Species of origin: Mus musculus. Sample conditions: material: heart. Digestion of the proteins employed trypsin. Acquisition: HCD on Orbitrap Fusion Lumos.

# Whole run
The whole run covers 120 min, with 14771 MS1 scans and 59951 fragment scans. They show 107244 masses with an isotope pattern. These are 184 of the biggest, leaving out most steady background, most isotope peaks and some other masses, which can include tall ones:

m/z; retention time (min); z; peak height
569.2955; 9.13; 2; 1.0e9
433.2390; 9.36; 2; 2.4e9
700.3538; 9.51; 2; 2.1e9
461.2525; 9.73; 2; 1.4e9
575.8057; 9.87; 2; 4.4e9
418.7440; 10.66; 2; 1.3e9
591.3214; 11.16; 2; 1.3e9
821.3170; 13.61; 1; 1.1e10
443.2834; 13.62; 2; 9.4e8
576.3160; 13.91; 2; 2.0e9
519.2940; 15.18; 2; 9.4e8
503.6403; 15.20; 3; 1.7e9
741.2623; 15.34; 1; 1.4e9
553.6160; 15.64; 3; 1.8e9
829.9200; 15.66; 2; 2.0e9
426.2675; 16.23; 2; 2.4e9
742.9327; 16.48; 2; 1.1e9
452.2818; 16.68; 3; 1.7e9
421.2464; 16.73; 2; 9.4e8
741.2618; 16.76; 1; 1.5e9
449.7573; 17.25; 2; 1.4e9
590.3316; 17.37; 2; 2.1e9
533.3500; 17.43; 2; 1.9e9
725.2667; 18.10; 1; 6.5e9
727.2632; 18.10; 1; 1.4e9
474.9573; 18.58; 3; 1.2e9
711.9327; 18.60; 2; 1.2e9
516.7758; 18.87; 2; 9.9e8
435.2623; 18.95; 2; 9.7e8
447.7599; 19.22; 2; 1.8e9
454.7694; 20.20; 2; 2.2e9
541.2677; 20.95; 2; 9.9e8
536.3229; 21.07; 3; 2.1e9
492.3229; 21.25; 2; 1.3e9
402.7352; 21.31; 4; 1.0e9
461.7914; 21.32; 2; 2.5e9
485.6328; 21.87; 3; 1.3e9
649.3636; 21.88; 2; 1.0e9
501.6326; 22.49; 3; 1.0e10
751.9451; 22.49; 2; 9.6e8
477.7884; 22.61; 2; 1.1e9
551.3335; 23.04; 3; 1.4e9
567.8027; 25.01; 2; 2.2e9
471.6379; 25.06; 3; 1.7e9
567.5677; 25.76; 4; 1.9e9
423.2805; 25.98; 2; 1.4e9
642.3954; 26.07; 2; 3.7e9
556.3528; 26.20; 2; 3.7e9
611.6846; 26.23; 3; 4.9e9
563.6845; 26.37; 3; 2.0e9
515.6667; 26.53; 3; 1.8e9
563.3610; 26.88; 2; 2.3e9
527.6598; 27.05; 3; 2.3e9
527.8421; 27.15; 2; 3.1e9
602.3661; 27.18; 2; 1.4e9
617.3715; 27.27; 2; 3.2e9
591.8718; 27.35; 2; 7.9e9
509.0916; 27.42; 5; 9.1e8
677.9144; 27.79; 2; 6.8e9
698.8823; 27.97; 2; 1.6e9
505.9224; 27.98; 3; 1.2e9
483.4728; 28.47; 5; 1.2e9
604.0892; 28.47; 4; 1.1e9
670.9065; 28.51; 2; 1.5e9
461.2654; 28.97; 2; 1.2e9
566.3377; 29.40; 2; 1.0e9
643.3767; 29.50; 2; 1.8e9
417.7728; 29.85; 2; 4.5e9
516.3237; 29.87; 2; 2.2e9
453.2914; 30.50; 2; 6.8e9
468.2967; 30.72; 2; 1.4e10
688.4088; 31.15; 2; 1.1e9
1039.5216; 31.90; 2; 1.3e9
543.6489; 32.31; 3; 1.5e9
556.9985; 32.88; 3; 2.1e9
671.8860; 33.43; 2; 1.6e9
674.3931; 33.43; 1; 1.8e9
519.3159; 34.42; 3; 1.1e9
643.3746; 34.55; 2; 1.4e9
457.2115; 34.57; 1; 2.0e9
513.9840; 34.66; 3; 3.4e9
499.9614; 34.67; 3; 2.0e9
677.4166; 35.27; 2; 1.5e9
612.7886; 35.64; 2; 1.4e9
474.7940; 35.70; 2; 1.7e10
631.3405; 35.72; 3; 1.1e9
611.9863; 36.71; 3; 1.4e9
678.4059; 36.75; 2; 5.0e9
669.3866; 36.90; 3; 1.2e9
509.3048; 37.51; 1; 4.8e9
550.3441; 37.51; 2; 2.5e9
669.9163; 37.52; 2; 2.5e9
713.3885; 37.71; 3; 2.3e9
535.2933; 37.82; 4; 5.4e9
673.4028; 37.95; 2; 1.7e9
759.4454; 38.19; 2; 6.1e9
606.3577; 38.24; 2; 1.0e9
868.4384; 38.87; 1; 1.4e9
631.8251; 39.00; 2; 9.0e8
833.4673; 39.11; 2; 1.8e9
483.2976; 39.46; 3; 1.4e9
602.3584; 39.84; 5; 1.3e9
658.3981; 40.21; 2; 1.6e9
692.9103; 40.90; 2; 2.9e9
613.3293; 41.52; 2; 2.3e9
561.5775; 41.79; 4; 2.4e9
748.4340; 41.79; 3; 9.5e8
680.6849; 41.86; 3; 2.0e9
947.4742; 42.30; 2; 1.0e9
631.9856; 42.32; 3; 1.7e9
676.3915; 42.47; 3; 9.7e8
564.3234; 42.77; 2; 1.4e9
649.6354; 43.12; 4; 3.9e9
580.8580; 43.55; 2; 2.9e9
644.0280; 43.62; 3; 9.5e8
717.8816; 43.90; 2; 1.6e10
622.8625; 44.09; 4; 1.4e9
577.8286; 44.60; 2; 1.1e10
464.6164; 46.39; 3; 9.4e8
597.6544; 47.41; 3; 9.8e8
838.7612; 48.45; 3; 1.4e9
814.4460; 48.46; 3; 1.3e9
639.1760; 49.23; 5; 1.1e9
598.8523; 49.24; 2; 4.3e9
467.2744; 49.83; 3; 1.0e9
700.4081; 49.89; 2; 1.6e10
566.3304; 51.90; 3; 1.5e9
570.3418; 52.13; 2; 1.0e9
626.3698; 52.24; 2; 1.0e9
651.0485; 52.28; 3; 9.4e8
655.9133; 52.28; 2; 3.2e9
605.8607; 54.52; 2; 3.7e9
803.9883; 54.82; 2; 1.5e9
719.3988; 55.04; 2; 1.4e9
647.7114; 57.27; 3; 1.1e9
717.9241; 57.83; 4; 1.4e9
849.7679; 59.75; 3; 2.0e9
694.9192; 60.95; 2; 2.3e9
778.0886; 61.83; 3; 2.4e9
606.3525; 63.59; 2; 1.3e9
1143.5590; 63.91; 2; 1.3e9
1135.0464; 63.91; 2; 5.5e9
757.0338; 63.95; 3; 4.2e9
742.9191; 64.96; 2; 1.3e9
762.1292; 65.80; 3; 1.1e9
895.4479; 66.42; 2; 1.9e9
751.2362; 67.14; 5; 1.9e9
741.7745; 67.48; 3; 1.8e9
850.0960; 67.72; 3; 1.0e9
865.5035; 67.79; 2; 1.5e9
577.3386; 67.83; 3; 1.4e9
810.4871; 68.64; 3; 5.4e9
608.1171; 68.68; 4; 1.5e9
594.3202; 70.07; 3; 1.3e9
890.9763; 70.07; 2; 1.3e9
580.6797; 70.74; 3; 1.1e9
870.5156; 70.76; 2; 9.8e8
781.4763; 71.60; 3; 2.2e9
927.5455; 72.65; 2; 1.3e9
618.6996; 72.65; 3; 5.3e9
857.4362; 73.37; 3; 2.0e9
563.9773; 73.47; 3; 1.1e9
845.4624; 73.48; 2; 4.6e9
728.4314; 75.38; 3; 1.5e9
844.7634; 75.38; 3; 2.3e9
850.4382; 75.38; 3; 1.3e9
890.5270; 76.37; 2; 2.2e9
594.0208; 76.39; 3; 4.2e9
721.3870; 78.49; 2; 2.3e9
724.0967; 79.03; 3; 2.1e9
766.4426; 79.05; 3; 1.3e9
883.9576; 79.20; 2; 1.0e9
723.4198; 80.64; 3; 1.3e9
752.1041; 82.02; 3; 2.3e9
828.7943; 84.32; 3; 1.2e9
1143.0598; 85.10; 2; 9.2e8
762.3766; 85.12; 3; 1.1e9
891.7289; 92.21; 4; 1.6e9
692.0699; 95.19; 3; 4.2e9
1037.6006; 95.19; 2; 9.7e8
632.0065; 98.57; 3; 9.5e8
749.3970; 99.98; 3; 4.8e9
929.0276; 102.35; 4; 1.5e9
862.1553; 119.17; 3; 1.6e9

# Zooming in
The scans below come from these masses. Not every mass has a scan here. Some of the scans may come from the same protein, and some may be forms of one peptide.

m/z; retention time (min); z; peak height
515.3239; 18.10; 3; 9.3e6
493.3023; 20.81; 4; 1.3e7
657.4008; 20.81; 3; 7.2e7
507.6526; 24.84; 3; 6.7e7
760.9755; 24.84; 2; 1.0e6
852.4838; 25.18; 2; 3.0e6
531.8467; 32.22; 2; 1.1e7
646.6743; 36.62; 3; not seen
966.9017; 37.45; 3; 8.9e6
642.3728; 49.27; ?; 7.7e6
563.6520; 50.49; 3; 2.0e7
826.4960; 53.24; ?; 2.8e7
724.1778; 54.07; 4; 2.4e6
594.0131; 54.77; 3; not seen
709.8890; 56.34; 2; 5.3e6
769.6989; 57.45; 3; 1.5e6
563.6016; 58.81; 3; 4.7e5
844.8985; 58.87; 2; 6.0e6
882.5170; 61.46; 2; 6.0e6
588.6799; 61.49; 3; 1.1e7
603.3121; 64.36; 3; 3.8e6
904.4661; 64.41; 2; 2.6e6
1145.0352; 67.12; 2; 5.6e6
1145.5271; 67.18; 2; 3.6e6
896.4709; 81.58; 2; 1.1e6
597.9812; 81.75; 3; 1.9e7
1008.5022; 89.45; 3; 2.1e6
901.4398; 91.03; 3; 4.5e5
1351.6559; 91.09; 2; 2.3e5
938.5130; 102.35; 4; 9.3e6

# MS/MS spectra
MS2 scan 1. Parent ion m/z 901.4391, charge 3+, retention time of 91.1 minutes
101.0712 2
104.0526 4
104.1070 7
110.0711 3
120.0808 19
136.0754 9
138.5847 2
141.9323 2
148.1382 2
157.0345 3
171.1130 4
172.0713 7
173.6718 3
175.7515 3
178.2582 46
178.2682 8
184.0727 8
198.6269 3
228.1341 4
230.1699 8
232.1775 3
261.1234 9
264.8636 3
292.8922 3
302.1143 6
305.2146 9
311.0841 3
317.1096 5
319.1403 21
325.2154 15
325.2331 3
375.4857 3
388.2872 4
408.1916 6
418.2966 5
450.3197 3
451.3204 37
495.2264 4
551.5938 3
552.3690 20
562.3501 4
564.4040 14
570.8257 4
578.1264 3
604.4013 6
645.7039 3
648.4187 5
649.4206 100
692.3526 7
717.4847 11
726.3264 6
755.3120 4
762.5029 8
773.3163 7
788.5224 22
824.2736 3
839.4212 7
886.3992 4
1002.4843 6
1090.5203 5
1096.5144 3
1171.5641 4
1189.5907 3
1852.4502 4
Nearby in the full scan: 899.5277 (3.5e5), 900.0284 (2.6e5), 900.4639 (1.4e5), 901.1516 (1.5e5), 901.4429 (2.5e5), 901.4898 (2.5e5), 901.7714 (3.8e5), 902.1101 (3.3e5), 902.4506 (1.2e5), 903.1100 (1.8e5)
Assignments:
mz,ion
451.3204,y1+
552.3690,y2+
649.4206,y3+
325.2154,y3++
762.5029,y4+
172.0713,b2+
319.1403,b3+
726.3264,b6+
302.1143,b3-NH3+
171.1130,int(LG)
261.1234,int(PY)
317.1096,int(GSGD)
408.1916,int(FPY)
495.2264,int(PYFS)
773.3163,int(PYFSYD)
104.0526,immonium M
120.0808,immonium F
136.0754,immonium Y
305.2146,tag ion
Candidates, best first:
1) NGFPYFSYDLGSGDTSTMIPTK(+304.21): 90%
From: Laminin subunit alpha-2 (Lama2, Q60675)

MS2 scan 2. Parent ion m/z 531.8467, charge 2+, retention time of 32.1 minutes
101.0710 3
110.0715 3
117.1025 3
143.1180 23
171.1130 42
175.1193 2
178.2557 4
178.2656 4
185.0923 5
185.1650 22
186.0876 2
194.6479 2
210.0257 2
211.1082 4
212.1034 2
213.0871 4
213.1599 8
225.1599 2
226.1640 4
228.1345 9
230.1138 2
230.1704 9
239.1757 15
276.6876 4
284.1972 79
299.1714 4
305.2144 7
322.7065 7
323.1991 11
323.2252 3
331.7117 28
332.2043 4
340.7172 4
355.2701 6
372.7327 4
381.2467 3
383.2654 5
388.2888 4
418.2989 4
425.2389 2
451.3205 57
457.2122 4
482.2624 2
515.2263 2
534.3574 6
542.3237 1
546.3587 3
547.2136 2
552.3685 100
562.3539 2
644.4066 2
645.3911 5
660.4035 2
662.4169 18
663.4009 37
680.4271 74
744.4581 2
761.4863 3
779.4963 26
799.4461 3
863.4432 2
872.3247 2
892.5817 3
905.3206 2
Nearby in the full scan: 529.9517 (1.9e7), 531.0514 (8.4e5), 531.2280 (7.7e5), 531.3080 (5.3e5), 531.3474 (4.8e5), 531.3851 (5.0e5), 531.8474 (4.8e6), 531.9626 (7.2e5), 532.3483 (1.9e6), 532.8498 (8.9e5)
Assignments:
mz,ion
451.3205,y1+
552.3685,y2+
680.4271,y3+
779.4963,y4+
892.5817,y5+
171.1130,b2+
284.1972,b3+
383.2654,b4+
534.3574,y2-H2O+
662.4169,y3-H2O+
663.4009,y3-NH3+
761.4863,y4-H2O+
381.2467,y4-H2O++
143.1180,a2+
355.2701,a4+
185.1650,int(LV-CO)
212.1034,int(QT-H2O)
213.1599,int(LV)
228.1345,int(VQ)
230.1138,int(QT)
101.0710,immonium Q
305.2144,tag ion
Candidates, best first:
1) GILVQTK(+304.21): 98%
From: Histone H1.2 (H1-2, P15864)

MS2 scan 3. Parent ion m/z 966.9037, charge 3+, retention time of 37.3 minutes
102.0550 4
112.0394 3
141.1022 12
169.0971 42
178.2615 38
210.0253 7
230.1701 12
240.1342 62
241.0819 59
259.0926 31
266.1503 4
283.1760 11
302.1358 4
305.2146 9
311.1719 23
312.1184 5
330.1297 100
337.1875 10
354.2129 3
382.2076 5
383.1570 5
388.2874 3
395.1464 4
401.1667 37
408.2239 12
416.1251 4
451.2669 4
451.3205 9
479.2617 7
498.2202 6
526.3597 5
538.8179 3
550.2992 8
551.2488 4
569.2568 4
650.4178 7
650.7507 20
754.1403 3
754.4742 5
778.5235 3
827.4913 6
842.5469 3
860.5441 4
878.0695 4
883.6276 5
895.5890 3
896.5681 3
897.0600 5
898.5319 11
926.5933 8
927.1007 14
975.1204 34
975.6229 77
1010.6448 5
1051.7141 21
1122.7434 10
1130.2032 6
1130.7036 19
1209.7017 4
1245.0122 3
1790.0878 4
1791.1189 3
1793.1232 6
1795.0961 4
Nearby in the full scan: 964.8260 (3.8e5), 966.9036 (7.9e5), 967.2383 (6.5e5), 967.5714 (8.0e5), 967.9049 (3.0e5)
Assignments:
mz,ion
451.3205,y1+
883.6276,y2+
1051.7141,y4+
526.3597,y4++
1122.7434,y5+
842.5469,y7++
878.0695,y8++
926.5933,y9++
975.1204,y10++
1010.6448,y11++
1130.2032,y14++
259.0926,b2+
330.1297,b3+
401.1667,b4+
498.2202,b5+
569.2568,b6+
241.0819,b2-H2O+
312.1184,b3-H2O+
383.1570,b4-H2O+
551.2488,b6-H2O+
102.0550,a1+
302.1358,a3+
141.1022,int(AP-CO)
169.0971,int(AP)
240.1342,int(AAP)
266.1503,int(APP)
311.1719,int(AAPA)
337.1875,int(PAAP)
408.2239,int(PAAPA)
479.2617,int(PAAPAA)
827.4913,int(PPAEK(+304.21))
898.5319,int(PPAEK(+304.21)A)
305.2146,tag ion
927.1007,y9++ isotope
975.6229,y10++ isotope
Candidates, best first:
1) (+42.01)-SEAAPAAPAAAPPAEK(+304.21)APAK(+304.21)K(+304.21): 99%
From: Histone H1.2 (H1-2, P15864)

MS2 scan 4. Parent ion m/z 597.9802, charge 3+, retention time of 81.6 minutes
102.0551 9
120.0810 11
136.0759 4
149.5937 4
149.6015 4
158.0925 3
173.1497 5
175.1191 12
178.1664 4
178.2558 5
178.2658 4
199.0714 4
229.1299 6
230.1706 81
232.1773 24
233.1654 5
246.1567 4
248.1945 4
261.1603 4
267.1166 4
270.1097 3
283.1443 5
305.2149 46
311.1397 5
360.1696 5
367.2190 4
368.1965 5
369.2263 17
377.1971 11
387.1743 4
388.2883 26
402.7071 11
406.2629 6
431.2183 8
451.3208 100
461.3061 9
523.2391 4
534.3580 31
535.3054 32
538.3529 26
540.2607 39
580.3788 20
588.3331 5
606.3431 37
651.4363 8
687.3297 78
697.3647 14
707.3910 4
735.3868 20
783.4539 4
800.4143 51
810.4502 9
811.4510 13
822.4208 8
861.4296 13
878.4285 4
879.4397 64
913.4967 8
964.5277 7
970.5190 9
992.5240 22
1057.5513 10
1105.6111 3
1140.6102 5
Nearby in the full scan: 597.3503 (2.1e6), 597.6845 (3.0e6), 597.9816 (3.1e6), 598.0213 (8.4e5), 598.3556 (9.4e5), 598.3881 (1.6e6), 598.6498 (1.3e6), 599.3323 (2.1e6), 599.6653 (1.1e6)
Assignments:
mz,ion
175.1191,y1+
246.1567,y2+
377.1971,y3+
540.2607,y4+
687.3297,y5+
800.4143,y6+
913.4967,y7+
970.5190,y8+
1057.5513,y9+
406.2629,b1+
535.3054,b2+
606.3431,b3+
735.3868,b4+
822.4208,b5+
879.4397,b6+
992.5240,b7+
1105.6111,b8+
158.0925,y1-NH3+
229.1299,y2-NH3+
360.1696,y3-NH3+
523.2391,y4-NH3+
588.3331,b3-H2O+
861.4296,b6-H2O+
707.3910,a4+
964.5277,a7+
233.1654,int(LF-CO)
261.1603,int(LF)
283.1443,int(FY-CO)
311.1397,int(FY)
102.0551,immonium E
120.0810,immonium F
136.0759,immonium Y
305.2149,tag ion
Candidates, best first:
1) (+304.21)-TEAESGLLFYMAR: 99%
From: Laminin subunit alpha-2 (Lama2, Q60675)

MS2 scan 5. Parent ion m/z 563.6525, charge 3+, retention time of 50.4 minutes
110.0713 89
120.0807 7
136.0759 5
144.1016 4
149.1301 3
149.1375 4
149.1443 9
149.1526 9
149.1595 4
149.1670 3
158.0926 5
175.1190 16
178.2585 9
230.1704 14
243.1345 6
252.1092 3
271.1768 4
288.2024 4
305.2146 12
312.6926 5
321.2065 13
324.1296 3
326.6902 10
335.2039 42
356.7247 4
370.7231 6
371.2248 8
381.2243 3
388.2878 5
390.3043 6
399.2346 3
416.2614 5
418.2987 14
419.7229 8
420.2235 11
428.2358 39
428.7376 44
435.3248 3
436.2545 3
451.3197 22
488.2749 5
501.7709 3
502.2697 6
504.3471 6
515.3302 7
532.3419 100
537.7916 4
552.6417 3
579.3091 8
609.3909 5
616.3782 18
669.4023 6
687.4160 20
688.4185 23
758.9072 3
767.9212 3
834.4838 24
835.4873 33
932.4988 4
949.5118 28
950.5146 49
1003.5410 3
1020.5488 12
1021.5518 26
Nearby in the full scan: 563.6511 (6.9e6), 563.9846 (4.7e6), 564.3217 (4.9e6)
Assignments:
mz,ion
175.1190,y1+
288.2024,y2+
416.2614,y3+
515.3302,y4+
616.3782,y5+
687.4160,y6+
834.4838,y7+
949.5118,y8+
1020.5488,y9+
579.3091,y10++
418.2987,b1+
532.3419,b2+
669.4023,b3+
335.2039,b3++
370.7231,b4++
428.2358,b5++
501.7709,b6++
158.0926,y1-NH3+
271.1768,y2-NH3+
399.2346,y3-NH3+
502.2697,y9-NH3++
326.6902,b3-NH3++
419.7229,b5-NH3++
390.3043,a1+
504.3471,a2+
252.1092,int(NH)
324.1296,int(HAD)
110.0713,immonium H
120.0807,immonium F
305.2146,tag ion
Candidates, best first:
1) (+304.21)-INHADFATVQLR: 99%
From: Laminin subunit alpha-2 (Lama2, Q60675)

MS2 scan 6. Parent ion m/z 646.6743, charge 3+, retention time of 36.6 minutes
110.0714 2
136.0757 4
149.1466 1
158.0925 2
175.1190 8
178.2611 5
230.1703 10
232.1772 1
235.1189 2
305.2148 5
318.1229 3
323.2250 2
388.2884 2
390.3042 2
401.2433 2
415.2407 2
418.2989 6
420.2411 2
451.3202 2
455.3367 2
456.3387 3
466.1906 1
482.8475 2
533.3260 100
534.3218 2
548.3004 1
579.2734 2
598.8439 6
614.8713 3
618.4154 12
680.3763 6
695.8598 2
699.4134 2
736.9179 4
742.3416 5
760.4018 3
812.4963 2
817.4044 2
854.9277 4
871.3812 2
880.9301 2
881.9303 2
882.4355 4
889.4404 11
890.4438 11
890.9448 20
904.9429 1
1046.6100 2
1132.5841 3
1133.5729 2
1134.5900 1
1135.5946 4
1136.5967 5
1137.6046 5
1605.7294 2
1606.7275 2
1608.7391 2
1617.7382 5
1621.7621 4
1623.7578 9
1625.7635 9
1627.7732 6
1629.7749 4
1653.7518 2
Assignments:
mz,ion
175.1190,y1+
466.1906,y3+
579.2734,y4+
742.3416,y5+
871.3812,y6+
695.8598,y8++
548.3004,b2+
534.3218,b4++
598.8439,b5++
680.3763,b6++
736.9179,b7++
158.0925,y1-NH3+
318.1229,y2-NH3+
136.0757,immonium Y
305.2148,tag ion
Candidates, best first:
1) (+304.21)-NESK(+304.21)EYLMC(+57.02)R: 90%
From: Cytochrome c oxidase assembly protein COX19 (Cox19, Q8K0C8)

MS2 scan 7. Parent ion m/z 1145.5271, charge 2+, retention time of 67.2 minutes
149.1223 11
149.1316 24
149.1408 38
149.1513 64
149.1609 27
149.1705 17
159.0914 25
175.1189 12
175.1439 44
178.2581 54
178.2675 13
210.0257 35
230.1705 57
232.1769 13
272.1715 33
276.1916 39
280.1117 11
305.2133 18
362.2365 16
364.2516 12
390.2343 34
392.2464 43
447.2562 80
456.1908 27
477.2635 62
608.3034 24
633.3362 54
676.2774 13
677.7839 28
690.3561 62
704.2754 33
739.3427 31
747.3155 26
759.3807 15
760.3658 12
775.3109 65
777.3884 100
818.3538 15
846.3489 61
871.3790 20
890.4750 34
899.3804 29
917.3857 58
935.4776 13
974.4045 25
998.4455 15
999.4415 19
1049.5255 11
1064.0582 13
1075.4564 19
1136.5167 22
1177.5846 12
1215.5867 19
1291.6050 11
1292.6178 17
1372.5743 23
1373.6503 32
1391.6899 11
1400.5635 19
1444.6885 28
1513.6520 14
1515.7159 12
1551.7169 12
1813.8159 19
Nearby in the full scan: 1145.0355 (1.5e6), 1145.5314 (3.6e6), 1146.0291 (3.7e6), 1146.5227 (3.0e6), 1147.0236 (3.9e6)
Assignments:
mz,ion
175.1189,y1+
272.1715,y2+
935.4776,y8+
1049.5255,y9+
1177.5846,y10+
1292.6178,y11+
1391.6899,y12+
1551.7169,y13+
1813.8159,y15+
362.2365,b1+
477.2635,b2+
608.3034,b3+
739.3427,b4+
899.3804,b5+
998.4455,b6+
871.3790,a5+
1136.5167,p-H2O++
305.2133,tag ion
Candidates, best first:
1) (+304.21)-GDMMC(+57.02)VN(+0.98)QNGGYLC(+57.02)IPR: 70%
2) (+304.21)-GDMMC(+57.02)VNQN(+0.98)GGYLC(+57.02)IPR: 15%
3) (+304.21)-GDMMC(+57.02)VNQ(+0.98)NGGYLC(+57.02)IPR: 10%
Same sequence; the site is what is uncertain.
From: Fibulin-5 (Fbln5, Q9WVH9)

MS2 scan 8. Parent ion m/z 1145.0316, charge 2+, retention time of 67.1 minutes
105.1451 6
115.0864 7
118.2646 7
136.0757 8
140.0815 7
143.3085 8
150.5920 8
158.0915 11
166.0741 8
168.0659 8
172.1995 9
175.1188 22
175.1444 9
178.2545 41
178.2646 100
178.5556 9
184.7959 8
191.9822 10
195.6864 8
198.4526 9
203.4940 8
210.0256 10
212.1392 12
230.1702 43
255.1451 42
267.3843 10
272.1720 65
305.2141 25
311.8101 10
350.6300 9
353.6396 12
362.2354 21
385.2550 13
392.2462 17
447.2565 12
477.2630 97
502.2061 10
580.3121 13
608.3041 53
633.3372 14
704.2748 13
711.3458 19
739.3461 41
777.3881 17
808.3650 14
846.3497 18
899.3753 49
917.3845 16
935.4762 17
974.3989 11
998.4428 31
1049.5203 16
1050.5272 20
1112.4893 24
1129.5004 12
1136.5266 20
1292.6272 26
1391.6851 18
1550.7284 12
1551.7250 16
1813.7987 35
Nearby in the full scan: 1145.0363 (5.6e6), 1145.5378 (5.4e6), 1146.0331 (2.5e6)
Assignments:
mz,ion
175.1188,y1+
272.1720,y2+
385.2550,y3+
935.4762,y8+
1049.5203,y9+
1550.7284,y13+
362.2354,b1+
477.2630,b2+
608.3041,b3+
739.3461,b4+
899.3753,b5+
998.4428,b6+
1112.4893,b7+
158.0915,y1-NH3+
255.1451,y2-NH3+
580.3121,a3+
711.3458,a4+
1136.5266,p-NH3++
502.2061,int(C(+57.02)VNQ)
136.0757,immonium Y
305.2141,tag ion
1050.5272,y9+ isotope
1551.7250,y13+ isotope
Candidates, best first:
1) (+304.21)-GDMMC(+57.02)VNQNGGYLC(+57.02)IPR: 99%
From: Fibulin-5 (Fbln5, Q9WVH9)

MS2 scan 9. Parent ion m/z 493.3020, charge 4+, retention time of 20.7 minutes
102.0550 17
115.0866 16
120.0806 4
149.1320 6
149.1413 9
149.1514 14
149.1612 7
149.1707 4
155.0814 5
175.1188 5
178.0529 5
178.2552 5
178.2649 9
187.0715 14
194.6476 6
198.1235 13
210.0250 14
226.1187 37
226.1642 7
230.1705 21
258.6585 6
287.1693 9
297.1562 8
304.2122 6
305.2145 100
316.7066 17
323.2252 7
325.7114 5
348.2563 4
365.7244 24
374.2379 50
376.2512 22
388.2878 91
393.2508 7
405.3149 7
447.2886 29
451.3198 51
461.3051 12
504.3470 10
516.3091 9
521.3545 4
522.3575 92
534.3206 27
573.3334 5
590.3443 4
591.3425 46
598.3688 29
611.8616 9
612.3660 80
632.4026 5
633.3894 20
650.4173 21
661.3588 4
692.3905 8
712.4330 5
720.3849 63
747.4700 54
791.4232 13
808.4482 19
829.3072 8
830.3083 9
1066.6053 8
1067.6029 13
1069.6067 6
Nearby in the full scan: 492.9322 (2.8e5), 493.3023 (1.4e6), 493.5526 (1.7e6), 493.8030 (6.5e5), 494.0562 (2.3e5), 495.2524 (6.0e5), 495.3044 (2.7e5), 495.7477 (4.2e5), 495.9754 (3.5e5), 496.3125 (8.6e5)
Assignments:
mz,ion
451.3198,y1+
226.1642,y1++
522.3575,y2+
650.4173,y3+
325.7114,y3++
747.4700,y4+
374.2379,y4++
376.2512,b1+
447.2886,b2+
534.3206,b3+
591.3425,b4+
720.3849,b5+
791.4232,b6+
612.3660,b7++
504.3470,y2-H2O+
632.4026,y3-H2O+
633.3894,y3-NH3+
365.7244,y4-NH3++
516.3091,b3-H2O+
573.3334,b4-H2O+
348.2563,a1+
692.3905,a5+
187.0715,int(GE)
198.1235,int(PQ-CO)
226.1187,int(PQ)
297.1562,int(PQA)
102.0550,immonium E
305.2145,tag ion
Candidates, best first:
1) (+304.21)-AASGEAK(+304.21)PQAK(+304.21): 99%
From: Histone H1.2 (H1-2, P15864)

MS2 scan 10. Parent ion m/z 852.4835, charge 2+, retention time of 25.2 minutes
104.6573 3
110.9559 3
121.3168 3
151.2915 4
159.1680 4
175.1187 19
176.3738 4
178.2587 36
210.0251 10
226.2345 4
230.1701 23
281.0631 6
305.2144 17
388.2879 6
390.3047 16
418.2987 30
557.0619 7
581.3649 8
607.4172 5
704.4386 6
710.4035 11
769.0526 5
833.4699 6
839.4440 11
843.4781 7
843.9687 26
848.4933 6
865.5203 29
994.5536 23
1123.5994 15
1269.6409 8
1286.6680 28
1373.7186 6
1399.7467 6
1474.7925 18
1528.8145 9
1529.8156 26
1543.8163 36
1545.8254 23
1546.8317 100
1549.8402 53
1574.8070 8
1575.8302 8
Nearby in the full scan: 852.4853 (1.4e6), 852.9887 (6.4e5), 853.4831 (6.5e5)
Assignments:
mz,ion
175.1187,y1+
607.4172,y2+
865.5203,y5+
994.5536,y6+
1123.5994,y7+
1286.6680,y8+
418.2987,b1+
581.3649,b2+
710.4035,b3+
839.4440,b4+
704.4386,y3-NH3+
848.4933,y5-NH3+
1269.6409,y8-NH3+
390.3047,a1+
843.4781,p-H2O++
843.9687,p-NH3++
305.2144,tag ion
Candidates, best first:
1) (+304.21)-LYEEGSNK(+304.21)R: 99%
From: Proteasome subunit alpha type-3 (Psma3, O70435)

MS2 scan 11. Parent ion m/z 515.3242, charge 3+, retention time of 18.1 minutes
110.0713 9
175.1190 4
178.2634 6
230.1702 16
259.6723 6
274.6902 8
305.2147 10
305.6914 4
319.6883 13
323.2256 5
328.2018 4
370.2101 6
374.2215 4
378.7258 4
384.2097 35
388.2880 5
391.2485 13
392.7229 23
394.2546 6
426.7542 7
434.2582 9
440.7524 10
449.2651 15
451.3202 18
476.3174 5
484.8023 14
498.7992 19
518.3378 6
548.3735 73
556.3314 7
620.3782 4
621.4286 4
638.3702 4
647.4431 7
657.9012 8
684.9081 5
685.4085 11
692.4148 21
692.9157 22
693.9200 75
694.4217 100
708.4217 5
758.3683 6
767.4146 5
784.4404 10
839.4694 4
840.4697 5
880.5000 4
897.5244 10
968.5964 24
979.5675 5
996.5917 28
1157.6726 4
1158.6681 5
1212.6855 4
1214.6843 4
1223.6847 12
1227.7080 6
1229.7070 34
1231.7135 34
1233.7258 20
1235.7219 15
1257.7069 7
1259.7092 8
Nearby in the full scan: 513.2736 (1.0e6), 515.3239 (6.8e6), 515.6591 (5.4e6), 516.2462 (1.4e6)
Assignments:
mz,ion
451.3202,y1+
548.3735,y2+
274.6902,y2++
647.4431,y3+
518.3378,b2+
259.6723,b2++
328.2018,b3++
784.4404,b4+
392.7229,b4++
897.5244,b5+
449.2651,b5++
996.5917,b6+
498.7992,b6++
638.3702,b3-NH3+
319.6883,b3-NH3++
767.4146,b4-NH3+
384.2097,b4-NH3++
880.5000,b5-NH3+
440.7524,b5-NH3++
979.5675,b6-NH3+
968.5964,a6+
110.0713,immonium H
305.2147,tag ion
Candidates, best first:
1) (+304.21)-GRHEIVPK(+304.21): 99%
From: Proteasome subunit alpha type-3 (Psma3, O70435)

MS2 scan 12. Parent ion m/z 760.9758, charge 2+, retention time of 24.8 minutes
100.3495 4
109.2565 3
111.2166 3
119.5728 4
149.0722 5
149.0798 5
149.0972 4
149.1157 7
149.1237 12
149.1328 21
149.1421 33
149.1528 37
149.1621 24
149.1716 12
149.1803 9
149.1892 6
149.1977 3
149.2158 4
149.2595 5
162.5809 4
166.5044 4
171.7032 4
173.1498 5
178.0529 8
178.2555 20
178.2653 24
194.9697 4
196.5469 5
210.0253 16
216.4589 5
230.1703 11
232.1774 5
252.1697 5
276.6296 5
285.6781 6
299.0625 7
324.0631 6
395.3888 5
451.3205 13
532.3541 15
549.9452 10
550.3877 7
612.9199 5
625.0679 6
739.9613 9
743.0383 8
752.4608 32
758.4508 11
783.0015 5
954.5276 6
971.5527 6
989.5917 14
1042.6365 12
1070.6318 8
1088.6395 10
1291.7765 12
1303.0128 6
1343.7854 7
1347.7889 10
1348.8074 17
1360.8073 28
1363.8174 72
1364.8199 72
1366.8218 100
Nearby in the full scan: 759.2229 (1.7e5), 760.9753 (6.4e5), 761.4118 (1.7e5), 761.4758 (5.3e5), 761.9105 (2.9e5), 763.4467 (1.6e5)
Assignments:
mz,ion
451.3205,y1+
550.3877,y2+
989.5917,y6+
532.3541,b2+
758.4508,b4+
971.5527,b6+
1070.6318,b7+
954.5276,b6-NH3+
1042.6365,a7+
752.4608,p-NH3++
Candidates, best first:
1) (+304.21)-ARPEVNVK(+304.21): 90%
From: Laminin subunit alpha-2 (Lama2, Q60675)

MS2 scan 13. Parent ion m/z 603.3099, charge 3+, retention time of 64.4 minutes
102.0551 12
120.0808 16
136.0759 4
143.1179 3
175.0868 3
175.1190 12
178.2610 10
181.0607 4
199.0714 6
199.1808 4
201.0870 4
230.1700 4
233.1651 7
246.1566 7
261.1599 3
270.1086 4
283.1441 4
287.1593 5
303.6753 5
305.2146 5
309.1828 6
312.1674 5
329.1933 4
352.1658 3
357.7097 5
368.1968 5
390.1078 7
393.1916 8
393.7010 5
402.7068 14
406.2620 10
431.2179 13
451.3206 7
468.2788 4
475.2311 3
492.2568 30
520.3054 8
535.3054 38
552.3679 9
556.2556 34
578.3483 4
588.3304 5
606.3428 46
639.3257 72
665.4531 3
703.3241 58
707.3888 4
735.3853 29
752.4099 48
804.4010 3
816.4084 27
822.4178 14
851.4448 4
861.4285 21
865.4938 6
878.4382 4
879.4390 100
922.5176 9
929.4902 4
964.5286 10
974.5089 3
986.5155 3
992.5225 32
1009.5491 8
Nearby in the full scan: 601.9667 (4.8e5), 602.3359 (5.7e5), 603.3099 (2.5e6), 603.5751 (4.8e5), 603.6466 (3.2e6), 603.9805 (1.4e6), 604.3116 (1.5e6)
Relative to scan 4, this peptide measures about 15.99 Da heavier. The peaks in common include that scan's b2+, b3+, b4+, b5+, b6+, b7+, y1+ and y2+. Shifted by that mass: that scan's y3+ to 393.1916, y4+ to 556.2556, y5+ to 703.3241, y6+ to 816.4084, y7+ to 929.4902.
Assignments:
mz,ion
175.1190,y1+
246.1566,y2+
393.1916,y3+
556.2556,y4+
703.3241,y5+
352.1658,y5++
816.4084,y6+
929.4902,y7+
986.5155,y8+
406.2620,b1+
535.3054,b2+
606.3428,b3+
735.3853,b4+
822.4178,b5+
879.4390,b6+
992.5225,b7+
329.1933,y3-CH4SO+
492.2568,y4-CH4SO+
639.3257,y5-CH4SO+
752.4099,y6-CH4SO+
865.4938,y7-CH4SO+
922.5176,y8-CH4SO+
1009.5491,y9-CH4SO+
588.3304,b3-H2O+
804.4010,b5-H2O+
861.4285,b6-H2O+
974.5089,b7-H2O+
578.3483,a3+
707.3888,a4+
851.4448,a6+
964.5286,a7+
201.0870,int(EA)
233.1651,int(LF-CO)
261.1599,int(LF)
102.0551,immonium E
120.0808,immonium F
136.0759,immonium Y
305.2146,tag ion
Candidates, best first:
1) (+304.21)-TEAESGLLFYM(+15.99)AR: 90%
From: Laminin subunit alpha-2 (Lama2, Q60675)

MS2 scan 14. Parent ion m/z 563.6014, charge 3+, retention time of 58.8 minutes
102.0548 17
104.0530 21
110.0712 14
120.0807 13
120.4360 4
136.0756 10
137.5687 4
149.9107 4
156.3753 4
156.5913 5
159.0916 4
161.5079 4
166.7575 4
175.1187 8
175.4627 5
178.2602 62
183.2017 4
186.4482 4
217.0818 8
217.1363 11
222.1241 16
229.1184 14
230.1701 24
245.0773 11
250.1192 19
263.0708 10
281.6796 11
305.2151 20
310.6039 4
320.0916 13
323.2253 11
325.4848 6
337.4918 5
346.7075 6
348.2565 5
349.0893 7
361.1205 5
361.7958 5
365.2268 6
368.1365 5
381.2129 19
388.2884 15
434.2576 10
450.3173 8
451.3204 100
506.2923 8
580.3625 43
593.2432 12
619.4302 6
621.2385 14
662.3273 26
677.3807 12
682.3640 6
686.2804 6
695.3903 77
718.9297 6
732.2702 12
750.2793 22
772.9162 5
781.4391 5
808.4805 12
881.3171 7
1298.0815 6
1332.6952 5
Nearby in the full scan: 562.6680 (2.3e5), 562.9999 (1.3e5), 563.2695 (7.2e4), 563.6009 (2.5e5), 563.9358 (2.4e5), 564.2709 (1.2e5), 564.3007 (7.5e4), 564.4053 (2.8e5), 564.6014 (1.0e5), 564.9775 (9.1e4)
Assignments:
mz,ion
451.3204,y1+
580.3625,y2+
695.3903,y3+
808.4805,y4+
263.0708,b2+
320.0916,b3+
621.2385,b6+
750.2793,b7+
881.3171,b8+
281.6796,y2-H2O++
677.3807,y3-H2O+
686.2804,b7-CH4SO+
732.2702,b7-H2O+
593.2432,a6+
217.0818,int(DE-CO)
229.1184,int(ID)
245.0773,int(DE)
361.1205,int(DGMG)
102.0548,immonium E
104.0530,immonium M
305.2151,tag ion
Candidates, best first:
1) M(+15.99)DGMGIEMIDEK(+304.21): 99%
From: Laminin subunit alpha-2 (Lama2, Q60675)

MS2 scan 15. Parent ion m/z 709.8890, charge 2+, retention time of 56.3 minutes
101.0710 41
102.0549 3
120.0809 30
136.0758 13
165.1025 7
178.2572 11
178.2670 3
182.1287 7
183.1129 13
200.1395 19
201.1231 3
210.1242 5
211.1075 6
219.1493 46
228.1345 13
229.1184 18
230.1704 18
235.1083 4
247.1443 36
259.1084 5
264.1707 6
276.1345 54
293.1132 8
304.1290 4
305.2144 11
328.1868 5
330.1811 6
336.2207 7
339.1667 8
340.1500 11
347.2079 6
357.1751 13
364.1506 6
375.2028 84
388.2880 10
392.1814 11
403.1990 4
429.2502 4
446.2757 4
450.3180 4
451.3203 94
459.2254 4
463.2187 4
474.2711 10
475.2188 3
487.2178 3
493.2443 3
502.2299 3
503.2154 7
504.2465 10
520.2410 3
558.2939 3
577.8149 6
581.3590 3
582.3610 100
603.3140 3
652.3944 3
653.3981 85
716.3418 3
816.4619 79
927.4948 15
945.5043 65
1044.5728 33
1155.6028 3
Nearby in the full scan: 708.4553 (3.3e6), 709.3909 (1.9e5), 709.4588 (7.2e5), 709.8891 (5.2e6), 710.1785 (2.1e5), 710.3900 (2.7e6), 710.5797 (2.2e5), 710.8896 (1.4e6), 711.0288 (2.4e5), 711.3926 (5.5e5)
Assignments:
mz,ion
451.3203,y1+
582.3610,y2+
653.3981,y3+
816.4619,y4+
945.5043,y5+
1044.5728,y6+
247.1443,b2+
375.2028,b3+
474.2711,b4+
603.3140,b5+
927.4948,y5-H2O+
1155.6028,y7-NH3+
577.8149,y7-H2O++
219.1493,a2+
347.2079,a3+
446.2757,a4+
200.1395,int(QV-CO)
201.1231,int(VE-CO)
211.1075,int(VE-H2O)
228.1345,int(QV)
229.1184,int(VE)
235.1083,int(YA)
276.1345,int(FQ)
293.1132,int(EY)
339.1667,int(QVE-H2O)
357.1751,int(QVE)
364.1506,int(EYA)
392.1814,int(VEY)
463.2187,int(VEYA)
504.2465,int(FQVE)
520.2410,int(QVEY)
101.0710,immonium Q
102.0549,immonium E
120.0809,immonium F
136.0758,immonium Y
305.2144,tag ion
Candidates, best first:
1) VFQVEYAMK(+304.21): 99%
From: Proteasome subunit alpha type-3 (Psma3, O70435)

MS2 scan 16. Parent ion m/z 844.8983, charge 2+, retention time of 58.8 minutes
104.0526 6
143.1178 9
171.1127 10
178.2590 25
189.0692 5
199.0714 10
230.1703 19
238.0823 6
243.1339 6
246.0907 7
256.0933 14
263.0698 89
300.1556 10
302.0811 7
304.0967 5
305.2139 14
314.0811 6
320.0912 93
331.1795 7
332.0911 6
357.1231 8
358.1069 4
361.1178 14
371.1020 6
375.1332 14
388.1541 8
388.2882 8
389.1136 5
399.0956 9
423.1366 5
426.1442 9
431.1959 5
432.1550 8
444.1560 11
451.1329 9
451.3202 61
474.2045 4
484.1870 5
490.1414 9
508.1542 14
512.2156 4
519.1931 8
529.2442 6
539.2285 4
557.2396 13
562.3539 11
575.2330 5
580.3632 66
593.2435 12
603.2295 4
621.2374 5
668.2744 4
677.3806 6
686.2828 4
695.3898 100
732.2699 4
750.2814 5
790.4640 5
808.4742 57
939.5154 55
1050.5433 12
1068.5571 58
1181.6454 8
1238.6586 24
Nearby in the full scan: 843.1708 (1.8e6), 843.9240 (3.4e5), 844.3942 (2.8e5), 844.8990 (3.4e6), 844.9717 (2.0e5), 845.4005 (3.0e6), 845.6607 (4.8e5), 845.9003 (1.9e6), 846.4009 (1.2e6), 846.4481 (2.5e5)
The same neutral mass as scan 14, at another charge and at about the same time. Recurring here: scan 14's b2+, b3+, b6+, b7+, y1+, y2+, y3+ and y4+.
Assignments:
mz,ion
451.3202,y1+
580.3632,y2+
695.3898,y3+
808.4742,y4+
939.5154,y5+
1068.5571,y6+
1181.6454,y7+
1238.6586,y8+
263.0698,b2+
320.0912,b3+
451.1329,b4+
508.1542,b5+
621.2374,b6+
750.2814,b7+
562.3539,y2-H2O+
677.3806,y3-H2O+
790.4640,y4-H2O+
1050.5433,y6-H2O+
199.0714,b2-CH4SO+
256.0933,b3-CH4SO+
302.0811,b3-H2O+
444.1560,b5-CH4SO+
490.1414,b5-H2O+
557.2396,b6-CH4SO+
603.2295,b6-H2O+
686.2828,b7-CH4SO+
732.2699,b7-H2O+
423.1366,a4+
593.2435,a6+
143.1178,int(GI-CO)
171.1127,int(GI)
189.0692,int(GM)
243.1339,int(IE)
246.0907,int(GMG)
300.1556,int(GIE)
304.0967,int(DGM)
361.1178,int(DGMG)
431.1959,int(MGIE)
104.0526,immonium M
305.2139,tag ion
Candidates, best first:
1) M(+15.99)DGMGIEMIDEK(+304.21): 99%
From: Laminin subunit alpha-2 (Lama2, Q60675)

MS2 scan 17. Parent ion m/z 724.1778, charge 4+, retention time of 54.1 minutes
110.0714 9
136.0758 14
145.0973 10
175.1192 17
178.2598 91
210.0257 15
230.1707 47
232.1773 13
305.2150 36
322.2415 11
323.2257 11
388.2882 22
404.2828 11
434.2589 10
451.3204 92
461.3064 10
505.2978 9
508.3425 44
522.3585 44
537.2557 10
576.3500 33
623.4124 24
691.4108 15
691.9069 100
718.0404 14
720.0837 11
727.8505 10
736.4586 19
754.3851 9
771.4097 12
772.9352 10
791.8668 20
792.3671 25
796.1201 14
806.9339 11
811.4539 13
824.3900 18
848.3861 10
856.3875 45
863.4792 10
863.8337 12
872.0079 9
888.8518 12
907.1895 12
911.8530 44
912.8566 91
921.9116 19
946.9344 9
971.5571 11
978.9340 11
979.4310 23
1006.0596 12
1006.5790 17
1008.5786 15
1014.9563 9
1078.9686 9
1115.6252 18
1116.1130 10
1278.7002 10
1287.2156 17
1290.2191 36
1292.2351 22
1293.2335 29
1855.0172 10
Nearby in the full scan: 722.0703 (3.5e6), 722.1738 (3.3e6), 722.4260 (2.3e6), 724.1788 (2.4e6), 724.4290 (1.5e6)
Assignments:
mz,ion
451.3204,y1+
508.3425,y2+
736.4586,y4+
872.0079,y10++
434.2589,b1+
505.2978,b2+
576.3500,b5++
771.4097,b8++
806.9339,b9++
863.4792,b10++
720.0837,b11+++
796.1201,b13+++
305.2150,tag ion
Candidates, best first:
1) (+304.21)-EAVK(+304.21)DC(+57.02)TEALK(+304.21)LDGK(+304.21): 99%
From: Mitochondrial import receptor subunit TOM34 (Tomm34, Q9CYG7)

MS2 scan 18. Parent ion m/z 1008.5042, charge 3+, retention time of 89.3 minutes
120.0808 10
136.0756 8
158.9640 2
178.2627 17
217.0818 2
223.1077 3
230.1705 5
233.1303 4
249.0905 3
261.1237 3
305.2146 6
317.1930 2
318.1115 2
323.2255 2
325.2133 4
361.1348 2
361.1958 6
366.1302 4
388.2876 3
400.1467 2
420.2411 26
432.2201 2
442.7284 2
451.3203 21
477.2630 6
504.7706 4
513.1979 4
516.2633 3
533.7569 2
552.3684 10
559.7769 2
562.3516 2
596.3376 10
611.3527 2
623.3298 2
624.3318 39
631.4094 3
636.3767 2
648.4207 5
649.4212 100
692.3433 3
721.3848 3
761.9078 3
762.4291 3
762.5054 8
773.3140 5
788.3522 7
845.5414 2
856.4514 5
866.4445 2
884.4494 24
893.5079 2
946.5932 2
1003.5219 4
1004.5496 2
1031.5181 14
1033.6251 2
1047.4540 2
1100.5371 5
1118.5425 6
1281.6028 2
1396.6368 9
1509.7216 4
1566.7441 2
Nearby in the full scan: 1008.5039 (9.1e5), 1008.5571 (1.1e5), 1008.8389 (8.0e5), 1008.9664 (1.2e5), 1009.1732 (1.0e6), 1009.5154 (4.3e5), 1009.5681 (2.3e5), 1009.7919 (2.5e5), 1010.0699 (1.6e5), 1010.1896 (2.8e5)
Compared with scan 1, the neutral mass is about 321.20 Da heavier. Shared peaks include that scan's y1+, y2+, y3+, y3++ and y4+.
Assignments:
mz,ion
451.3203,y1+
552.3684,y2+
649.4212,y3+
325.2133,y3++
762.5054,y4+
420.2411,b1+
477.2630,b2+
624.3318,b3+
721.3848,b4+
884.4494,b5+
1031.5181,b6+
1118.5425,b7+
1281.6028,b8+
1396.6368,b9+
1509.7216,b10+
1566.7441,b11+
631.4094,y3-H2O+
845.5414,y5-CH4SO+
946.5932,y6-CH4SO+
1033.6251,y7-CH4SO+
866.4445,b5-H2O+
1100.5371,b7-H2O+
596.3376,a3+
856.4514,a5+
1003.5219,a6+
217.0818,int(DT)
233.1303,int(PY-CO)
249.0905,int(TM(+15.99))
261.1237,int(PY)
361.1348,int(SGDT)
366.1302,int(SYD)
513.1979,int(FSYD)
773.3140,int(PYFSYD)
120.0808,immonium F
136.0756,immonium Y
305.2146,tag ion
Candidates, best first:
1) (+304.21)-N(+0.98)GFPYFSYDLGSGDTSTM(+15.99)IPTK(+304.21): 99%
From: Laminin subunit alpha-2 (Lama2, Q60675)

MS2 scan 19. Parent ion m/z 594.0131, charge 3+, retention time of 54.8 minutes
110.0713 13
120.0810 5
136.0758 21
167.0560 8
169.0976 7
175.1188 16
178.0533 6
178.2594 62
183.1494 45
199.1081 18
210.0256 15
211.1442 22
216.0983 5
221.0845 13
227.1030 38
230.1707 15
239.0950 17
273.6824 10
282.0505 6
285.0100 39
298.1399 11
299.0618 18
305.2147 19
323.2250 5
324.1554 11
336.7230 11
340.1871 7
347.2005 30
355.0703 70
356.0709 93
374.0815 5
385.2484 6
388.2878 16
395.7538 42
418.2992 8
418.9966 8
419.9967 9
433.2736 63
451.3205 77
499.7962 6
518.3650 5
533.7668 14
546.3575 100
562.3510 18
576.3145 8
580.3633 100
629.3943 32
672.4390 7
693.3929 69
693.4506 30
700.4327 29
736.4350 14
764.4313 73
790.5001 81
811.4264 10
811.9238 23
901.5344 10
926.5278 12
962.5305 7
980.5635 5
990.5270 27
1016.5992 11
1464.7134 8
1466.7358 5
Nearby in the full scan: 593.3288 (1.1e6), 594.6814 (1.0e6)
Assignments:
mz,ion
451.3205,y1+
580.3633,y2+
693.4506,y3+
790.5001,y4+
395.7538,y4++
1016.5992,y6+
433.2736,b1+
546.3575,b2+
693.3929,b3+
764.4313,b4+
990.5270,b6+
562.3510,y2-H2O+
901.5344,y5-H2O+
499.7962,y6-H2O++
629.3943,b3-CH4SO+
700.4327,b4-CH4SO+
926.5278,b6-CH4SO+
518.3650,a2+
736.4350,a4+
962.5305,a6+
169.0976,int(AP)
183.1494,int(PL-CO)
199.1081,int(PE-CO)
211.1442,int(PL)
227.1030,int(PE)
298.1399,int(APE)
324.1554,int(PEP)
340.1871,int(EPL)
305.2147,tag ion
Candidates, best first:
1) (+304.21)-QLM(+15.99)APEPLEK(+304.21): 99%
From: Cytochrome c oxidase assembly protein COX19 (Cox19, Q8K0C8)

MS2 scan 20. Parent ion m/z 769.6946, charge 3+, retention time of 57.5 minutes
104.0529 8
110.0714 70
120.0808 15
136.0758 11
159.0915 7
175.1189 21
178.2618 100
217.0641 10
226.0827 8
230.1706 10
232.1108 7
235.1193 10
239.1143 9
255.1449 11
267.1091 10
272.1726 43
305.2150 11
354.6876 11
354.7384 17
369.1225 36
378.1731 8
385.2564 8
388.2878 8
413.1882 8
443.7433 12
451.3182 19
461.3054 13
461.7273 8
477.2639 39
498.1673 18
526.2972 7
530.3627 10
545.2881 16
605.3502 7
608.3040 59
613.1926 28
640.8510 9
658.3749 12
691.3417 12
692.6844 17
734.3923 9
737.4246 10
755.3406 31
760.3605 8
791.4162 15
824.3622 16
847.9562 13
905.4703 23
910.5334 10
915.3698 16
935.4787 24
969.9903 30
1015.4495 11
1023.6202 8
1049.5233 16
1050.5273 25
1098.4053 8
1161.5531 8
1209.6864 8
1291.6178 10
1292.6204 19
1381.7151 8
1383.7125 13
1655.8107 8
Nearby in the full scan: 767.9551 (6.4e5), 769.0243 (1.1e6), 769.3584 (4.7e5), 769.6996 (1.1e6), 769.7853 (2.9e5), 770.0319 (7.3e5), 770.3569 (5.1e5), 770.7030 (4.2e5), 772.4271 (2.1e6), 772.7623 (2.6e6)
Assignments:
mz,ion
175.1189,y1+
272.1726,y2+
385.2564,y3+
545.2881,y4+
658.3749,y5+
935.4787,y8+
1049.5233,y9+
1291.6178,y11+
477.2639,b2+
608.3040,b3+
755.3406,b4+
915.3698,b5+
255.1449,y2-NH3+
691.3417,b4-CH4SO+
104.0529,immonium M
136.0758,immonium Y
305.2150,tag ion
1050.5273,y9+ isotope
1292.6204,y11+ isotope
Candidates, best first:
1) (+304.21)-GDMM(+15.99)C(+57.02)VNQNGGYLC(+57.02)IPR at M+2: 98%
From: Fibulin-5 (Fbln5, Q9WVH9)

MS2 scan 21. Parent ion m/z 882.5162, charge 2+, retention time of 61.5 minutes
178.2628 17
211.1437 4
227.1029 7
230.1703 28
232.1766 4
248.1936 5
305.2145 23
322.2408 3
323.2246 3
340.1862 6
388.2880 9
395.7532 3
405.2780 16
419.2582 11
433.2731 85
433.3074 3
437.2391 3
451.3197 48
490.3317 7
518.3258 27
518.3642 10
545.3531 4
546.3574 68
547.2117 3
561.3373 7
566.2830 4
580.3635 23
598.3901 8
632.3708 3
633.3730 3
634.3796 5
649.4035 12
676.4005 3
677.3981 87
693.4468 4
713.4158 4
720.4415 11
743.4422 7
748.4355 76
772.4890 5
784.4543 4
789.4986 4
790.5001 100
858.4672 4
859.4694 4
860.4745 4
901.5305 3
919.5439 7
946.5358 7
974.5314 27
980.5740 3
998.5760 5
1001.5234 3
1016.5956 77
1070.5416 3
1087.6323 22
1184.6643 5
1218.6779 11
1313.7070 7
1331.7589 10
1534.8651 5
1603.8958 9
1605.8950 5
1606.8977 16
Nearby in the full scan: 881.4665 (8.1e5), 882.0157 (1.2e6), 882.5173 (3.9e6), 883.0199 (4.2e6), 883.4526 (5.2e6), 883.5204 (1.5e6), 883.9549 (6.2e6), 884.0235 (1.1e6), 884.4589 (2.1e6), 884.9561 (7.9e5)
Relative to scan 19, the neutral mass is about 16.00 Da lighter. Recurring here: scan 19's b1+, b2+, y1+, y2+, y3+, y4+ and y6+. Moved by the same mass: that scan's b3+ to 677.3981, b4+ to 748.4355, b6+ to 974.5314.
Assignments:
mz,ion
451.3197,y1+
580.3635,y2+
693.4468,y3+
790.5001,y4+
919.5439,y5+
1016.5956,y6+
1087.6323,y7+
1218.6779,y8+
1331.7589,y9+
433.2731,b1+
546.3574,b2+
677.3981,b3+
748.4355,b4+
974.5314,b6+
1184.6643,b8+
1313.7070,b9+
433.3074,y1-H2O+
772.4890,y4-H2O+
901.5305,y5-H2O+
998.5760,y6-H2O+
405.2780,a1+
518.3642,a2+
649.4035,a3+
720.4415,a4+
946.5358,a6+
211.1437,int(PL)
227.1029,int(PE)
340.1862,int(EPL)
437.2391,int(PEPL)
566.2830,int(PEPLE)
305.2145,tag ion
Candidates, best first:
1) (+304.21)-QLMAPEPLEK(+304.21): 99%
From: Cytochrome c oxidase assembly protein COX19 (Cox19, Q8K0C8)
Looks chimeric with: (+304.21)-NVPQEESLEDSDVDADFK(+304.21), 3+, precursor 882.44. Ions: b2+ 518.3258, y2+ 598.3901, y3+ 713.4158, b4+ 743.4422, y4+ 784.4543, b6+ 1001.5234

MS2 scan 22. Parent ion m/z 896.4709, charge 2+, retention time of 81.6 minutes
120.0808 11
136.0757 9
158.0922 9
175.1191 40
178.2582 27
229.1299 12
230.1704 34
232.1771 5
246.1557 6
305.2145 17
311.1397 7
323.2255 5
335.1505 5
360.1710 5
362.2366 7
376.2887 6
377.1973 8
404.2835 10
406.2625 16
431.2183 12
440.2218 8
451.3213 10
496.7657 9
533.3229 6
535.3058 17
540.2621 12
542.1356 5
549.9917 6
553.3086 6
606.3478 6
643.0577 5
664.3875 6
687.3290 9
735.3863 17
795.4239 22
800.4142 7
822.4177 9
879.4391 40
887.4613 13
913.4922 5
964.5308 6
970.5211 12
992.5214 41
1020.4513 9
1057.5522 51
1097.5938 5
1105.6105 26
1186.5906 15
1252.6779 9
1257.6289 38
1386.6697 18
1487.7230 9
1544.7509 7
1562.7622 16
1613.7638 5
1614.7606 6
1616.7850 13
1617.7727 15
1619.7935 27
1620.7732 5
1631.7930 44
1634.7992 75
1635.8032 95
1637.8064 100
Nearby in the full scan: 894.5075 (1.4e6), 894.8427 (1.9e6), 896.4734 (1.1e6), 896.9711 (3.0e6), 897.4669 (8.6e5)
The same neutral mass as scan 4, in a different charge state and at about the same time. Shared peaks include that scan's y2+, y3+, y4+, y5+, y6+, y7+, y8+ and y9+.
Assignments:
mz,ion
175.1191,y1+
246.1557,y2+
377.1973,y3+
540.2621,y4+
687.3290,y5+
800.4142,y6+
913.4922,y7+
970.5211,y8+
1057.5522,y9+
1186.5906,y10+
1257.6289,y11+
1386.6697,y12+
406.2625,b1+
535.3058,b2+
606.3478,b3+
735.3863,b4+
822.4177,b5+
879.4391,b6+
992.5214,b7+
1105.6105,b8+
1252.6779,b9+
158.0922,y1-NH3+
229.1299,y2-NH3+
360.1710,y3-NH3+
964.5308,a7+
887.4613,p-H2O++
311.1397,int(FY)
120.0808,immonium F
136.0757,immonium Y
305.2145,tag ion
Candidates, best first:
1) (+304.21)-TEAESGLLFYMAR: 99%
From: Laminin subunit alpha-2 (Lama2, Q60675)

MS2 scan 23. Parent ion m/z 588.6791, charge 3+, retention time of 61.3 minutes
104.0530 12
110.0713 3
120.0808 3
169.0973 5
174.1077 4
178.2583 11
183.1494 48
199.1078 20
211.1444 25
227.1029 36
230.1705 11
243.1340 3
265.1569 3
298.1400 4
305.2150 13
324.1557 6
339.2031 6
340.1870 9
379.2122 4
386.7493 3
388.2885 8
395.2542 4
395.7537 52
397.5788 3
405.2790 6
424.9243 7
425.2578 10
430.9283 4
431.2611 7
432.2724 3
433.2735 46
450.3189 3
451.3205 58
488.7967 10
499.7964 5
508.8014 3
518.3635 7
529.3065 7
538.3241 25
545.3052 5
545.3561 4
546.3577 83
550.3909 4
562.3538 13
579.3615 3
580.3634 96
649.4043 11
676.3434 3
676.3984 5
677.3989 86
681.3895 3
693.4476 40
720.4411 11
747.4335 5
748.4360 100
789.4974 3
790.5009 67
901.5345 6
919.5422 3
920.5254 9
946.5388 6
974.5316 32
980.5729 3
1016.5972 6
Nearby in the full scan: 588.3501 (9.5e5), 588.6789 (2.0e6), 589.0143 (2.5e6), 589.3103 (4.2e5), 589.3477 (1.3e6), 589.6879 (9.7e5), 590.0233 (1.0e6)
The same neutral mass as scan 21, at another charge and at about the same time. Shared peaks include scan 21's b4+, b6+, y1+, y2+, y3+, y4+, y5+ and y6+.
Assignments:
mz,ion
451.3205,y1+
580.3634,y2+
693.4476,y3+
790.5009,y4+
395.7537,y4++
919.5422,y5+
1016.5972,y6+
508.8014,y6++
433.2735,b1+
546.3577,b2+
677.3989,b3+
748.4360,b4+
974.5316,b6+
562.3538,y2-H2O+
386.7493,y4-H2O++
901.5345,y5-H2O+
499.7964,y6-H2O++
405.2790,a1+
518.3635,a2+
649.4043,a3+
720.4411,a4+
946.5388,a6+
169.0973,int(AP)
183.1494,int(PL-CO)
199.1078,int(PE-CO)
211.1444,int(PL)
227.1029,int(PE)
243.1340,int(LE)
298.1400,int(APE)
324.1557,int(PEP)
340.1870,int(EPL)
104.0530,immonium M
305.2150,tag ion
Candidates, best first:
1) (+304.21)-QLMAPEPLEK(+304.21): 99%
From: Cytochrome c oxidase assembly protein COX19 (Cox19, Q8K0C8)

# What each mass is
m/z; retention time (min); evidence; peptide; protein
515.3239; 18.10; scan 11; (+304.21)-GRHEIVPK(+304.21); Psma3
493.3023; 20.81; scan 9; (+304.21)-AASGEAK(+304.21)PQAK(+304.21); H1-2
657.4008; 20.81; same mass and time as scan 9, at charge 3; (+304.21)-AASGEAK(+304.21)PQAK(+304.21); H1-2
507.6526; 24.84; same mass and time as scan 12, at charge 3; (+304.21)-ARPEVNVK(+304.21); Lama2
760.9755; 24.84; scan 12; (+304.21)-ARPEVNVK(+304.21); Lama2
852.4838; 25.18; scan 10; (+304.21)-LYEEGSNK(+304.21)R; Psma3
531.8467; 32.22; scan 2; GILVQTK(+304.21); H1-2
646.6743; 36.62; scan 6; (+304.21)-NESK(+304.21)EYLMC(+57.02)R; Cox19
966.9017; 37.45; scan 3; (+42.01)-SEAAPAAPAAAPPAEK(+304.21)APAK(+304.21)K(+304.21); H1-2
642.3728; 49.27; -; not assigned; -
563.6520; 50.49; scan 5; (+304.21)-INHADFATVQLR; Lama2
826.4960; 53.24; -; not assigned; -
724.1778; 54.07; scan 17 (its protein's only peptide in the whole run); (+304.21)-EAVK(+304.21)DC(+57.02)TEALK(+304.21)LDGK(+304.21); Tomm34 (rests on one peptide)
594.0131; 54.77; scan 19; (+304.21)-QLM(+15.99)APEPLEK(+304.21); Cox19
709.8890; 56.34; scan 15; VFQVEYAMK(+304.21); Psma3
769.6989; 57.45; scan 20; (+304.21)-GDMM(+15.99)C(+57.02)VNQNGGYLC(+57.02)IPR at M+2; Fbln5
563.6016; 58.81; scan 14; M(+15.99)DGMGIEMIDEK(+304.21); Lama2
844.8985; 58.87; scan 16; M(+15.99)DGMGIEMIDEK(+304.21); Lama2
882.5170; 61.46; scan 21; (+304.21)-QLMAPEPLEK(+304.21); Cox19
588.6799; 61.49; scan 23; (+304.21)-QLMAPEPLEK(+304.21); Cox19
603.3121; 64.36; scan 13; (+304.21)-TEAESGLLFYM(+15.99)AR; Lama2
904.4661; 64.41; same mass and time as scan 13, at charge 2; (+304.21)-TEAESGLLFYM(+15.99)AR; Lama2
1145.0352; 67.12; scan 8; (+304.21)-GDMMC(+57.02)VNQNGGYLC(+57.02)IPR; Fbln5
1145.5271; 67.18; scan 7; (+304.21)-GDMMC(+57.02)VN(+0.98)QNGGYLC(+57.02)IPR (site uncertain); Fbln5
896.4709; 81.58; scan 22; (+304.21)-TEAESGLLFYMAR; Lama2
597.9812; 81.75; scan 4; (+304.21)-TEAESGLLFYMAR; Lama2
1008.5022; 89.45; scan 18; (+304.21)-N(+0.98)GFPYFSYDLGSGDTSTM(+15.99)IPTK(+304.21); Lama2
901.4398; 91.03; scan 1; NGFPYFSYDLGSGDTSTMIPTK(+304.21); Lama2
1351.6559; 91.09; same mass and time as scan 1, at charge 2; NGFPYFSYDLGSGDTSTMIPTK(+304.21); Lama2
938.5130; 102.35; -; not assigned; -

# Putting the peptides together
- Scans 1, 4, 5, 12, 13, 14, 16, 18 and 22: 5 peptides of Laminin subunit alpha-2 (Lama2, Q60675). These scans cover residues 2479-2486, 2791-2837 and 2981-2992 of its 3118 residues.
- Scans 2, 3 and 9: 3 peptides of Histone H1.2 (H1-2, P15864). These scans cover residues 2-22, 91-97 and 111-121 of its 212 residues.
- Scans 6, 19, 21 and 23: 2 peptides of Cytochrome c oxidase assembly protein COX19 (Cox19, Q8K0C8). These scans cover residues 53-62 and 66-75 of its 92 residues.
- Scans 10, 11 and 15: 3 peptides of Proteasome subunit alpha type-3 (Psma3, O70435). These scans cover residues 21-29, 58-66 and 223-230 of its 255 residues.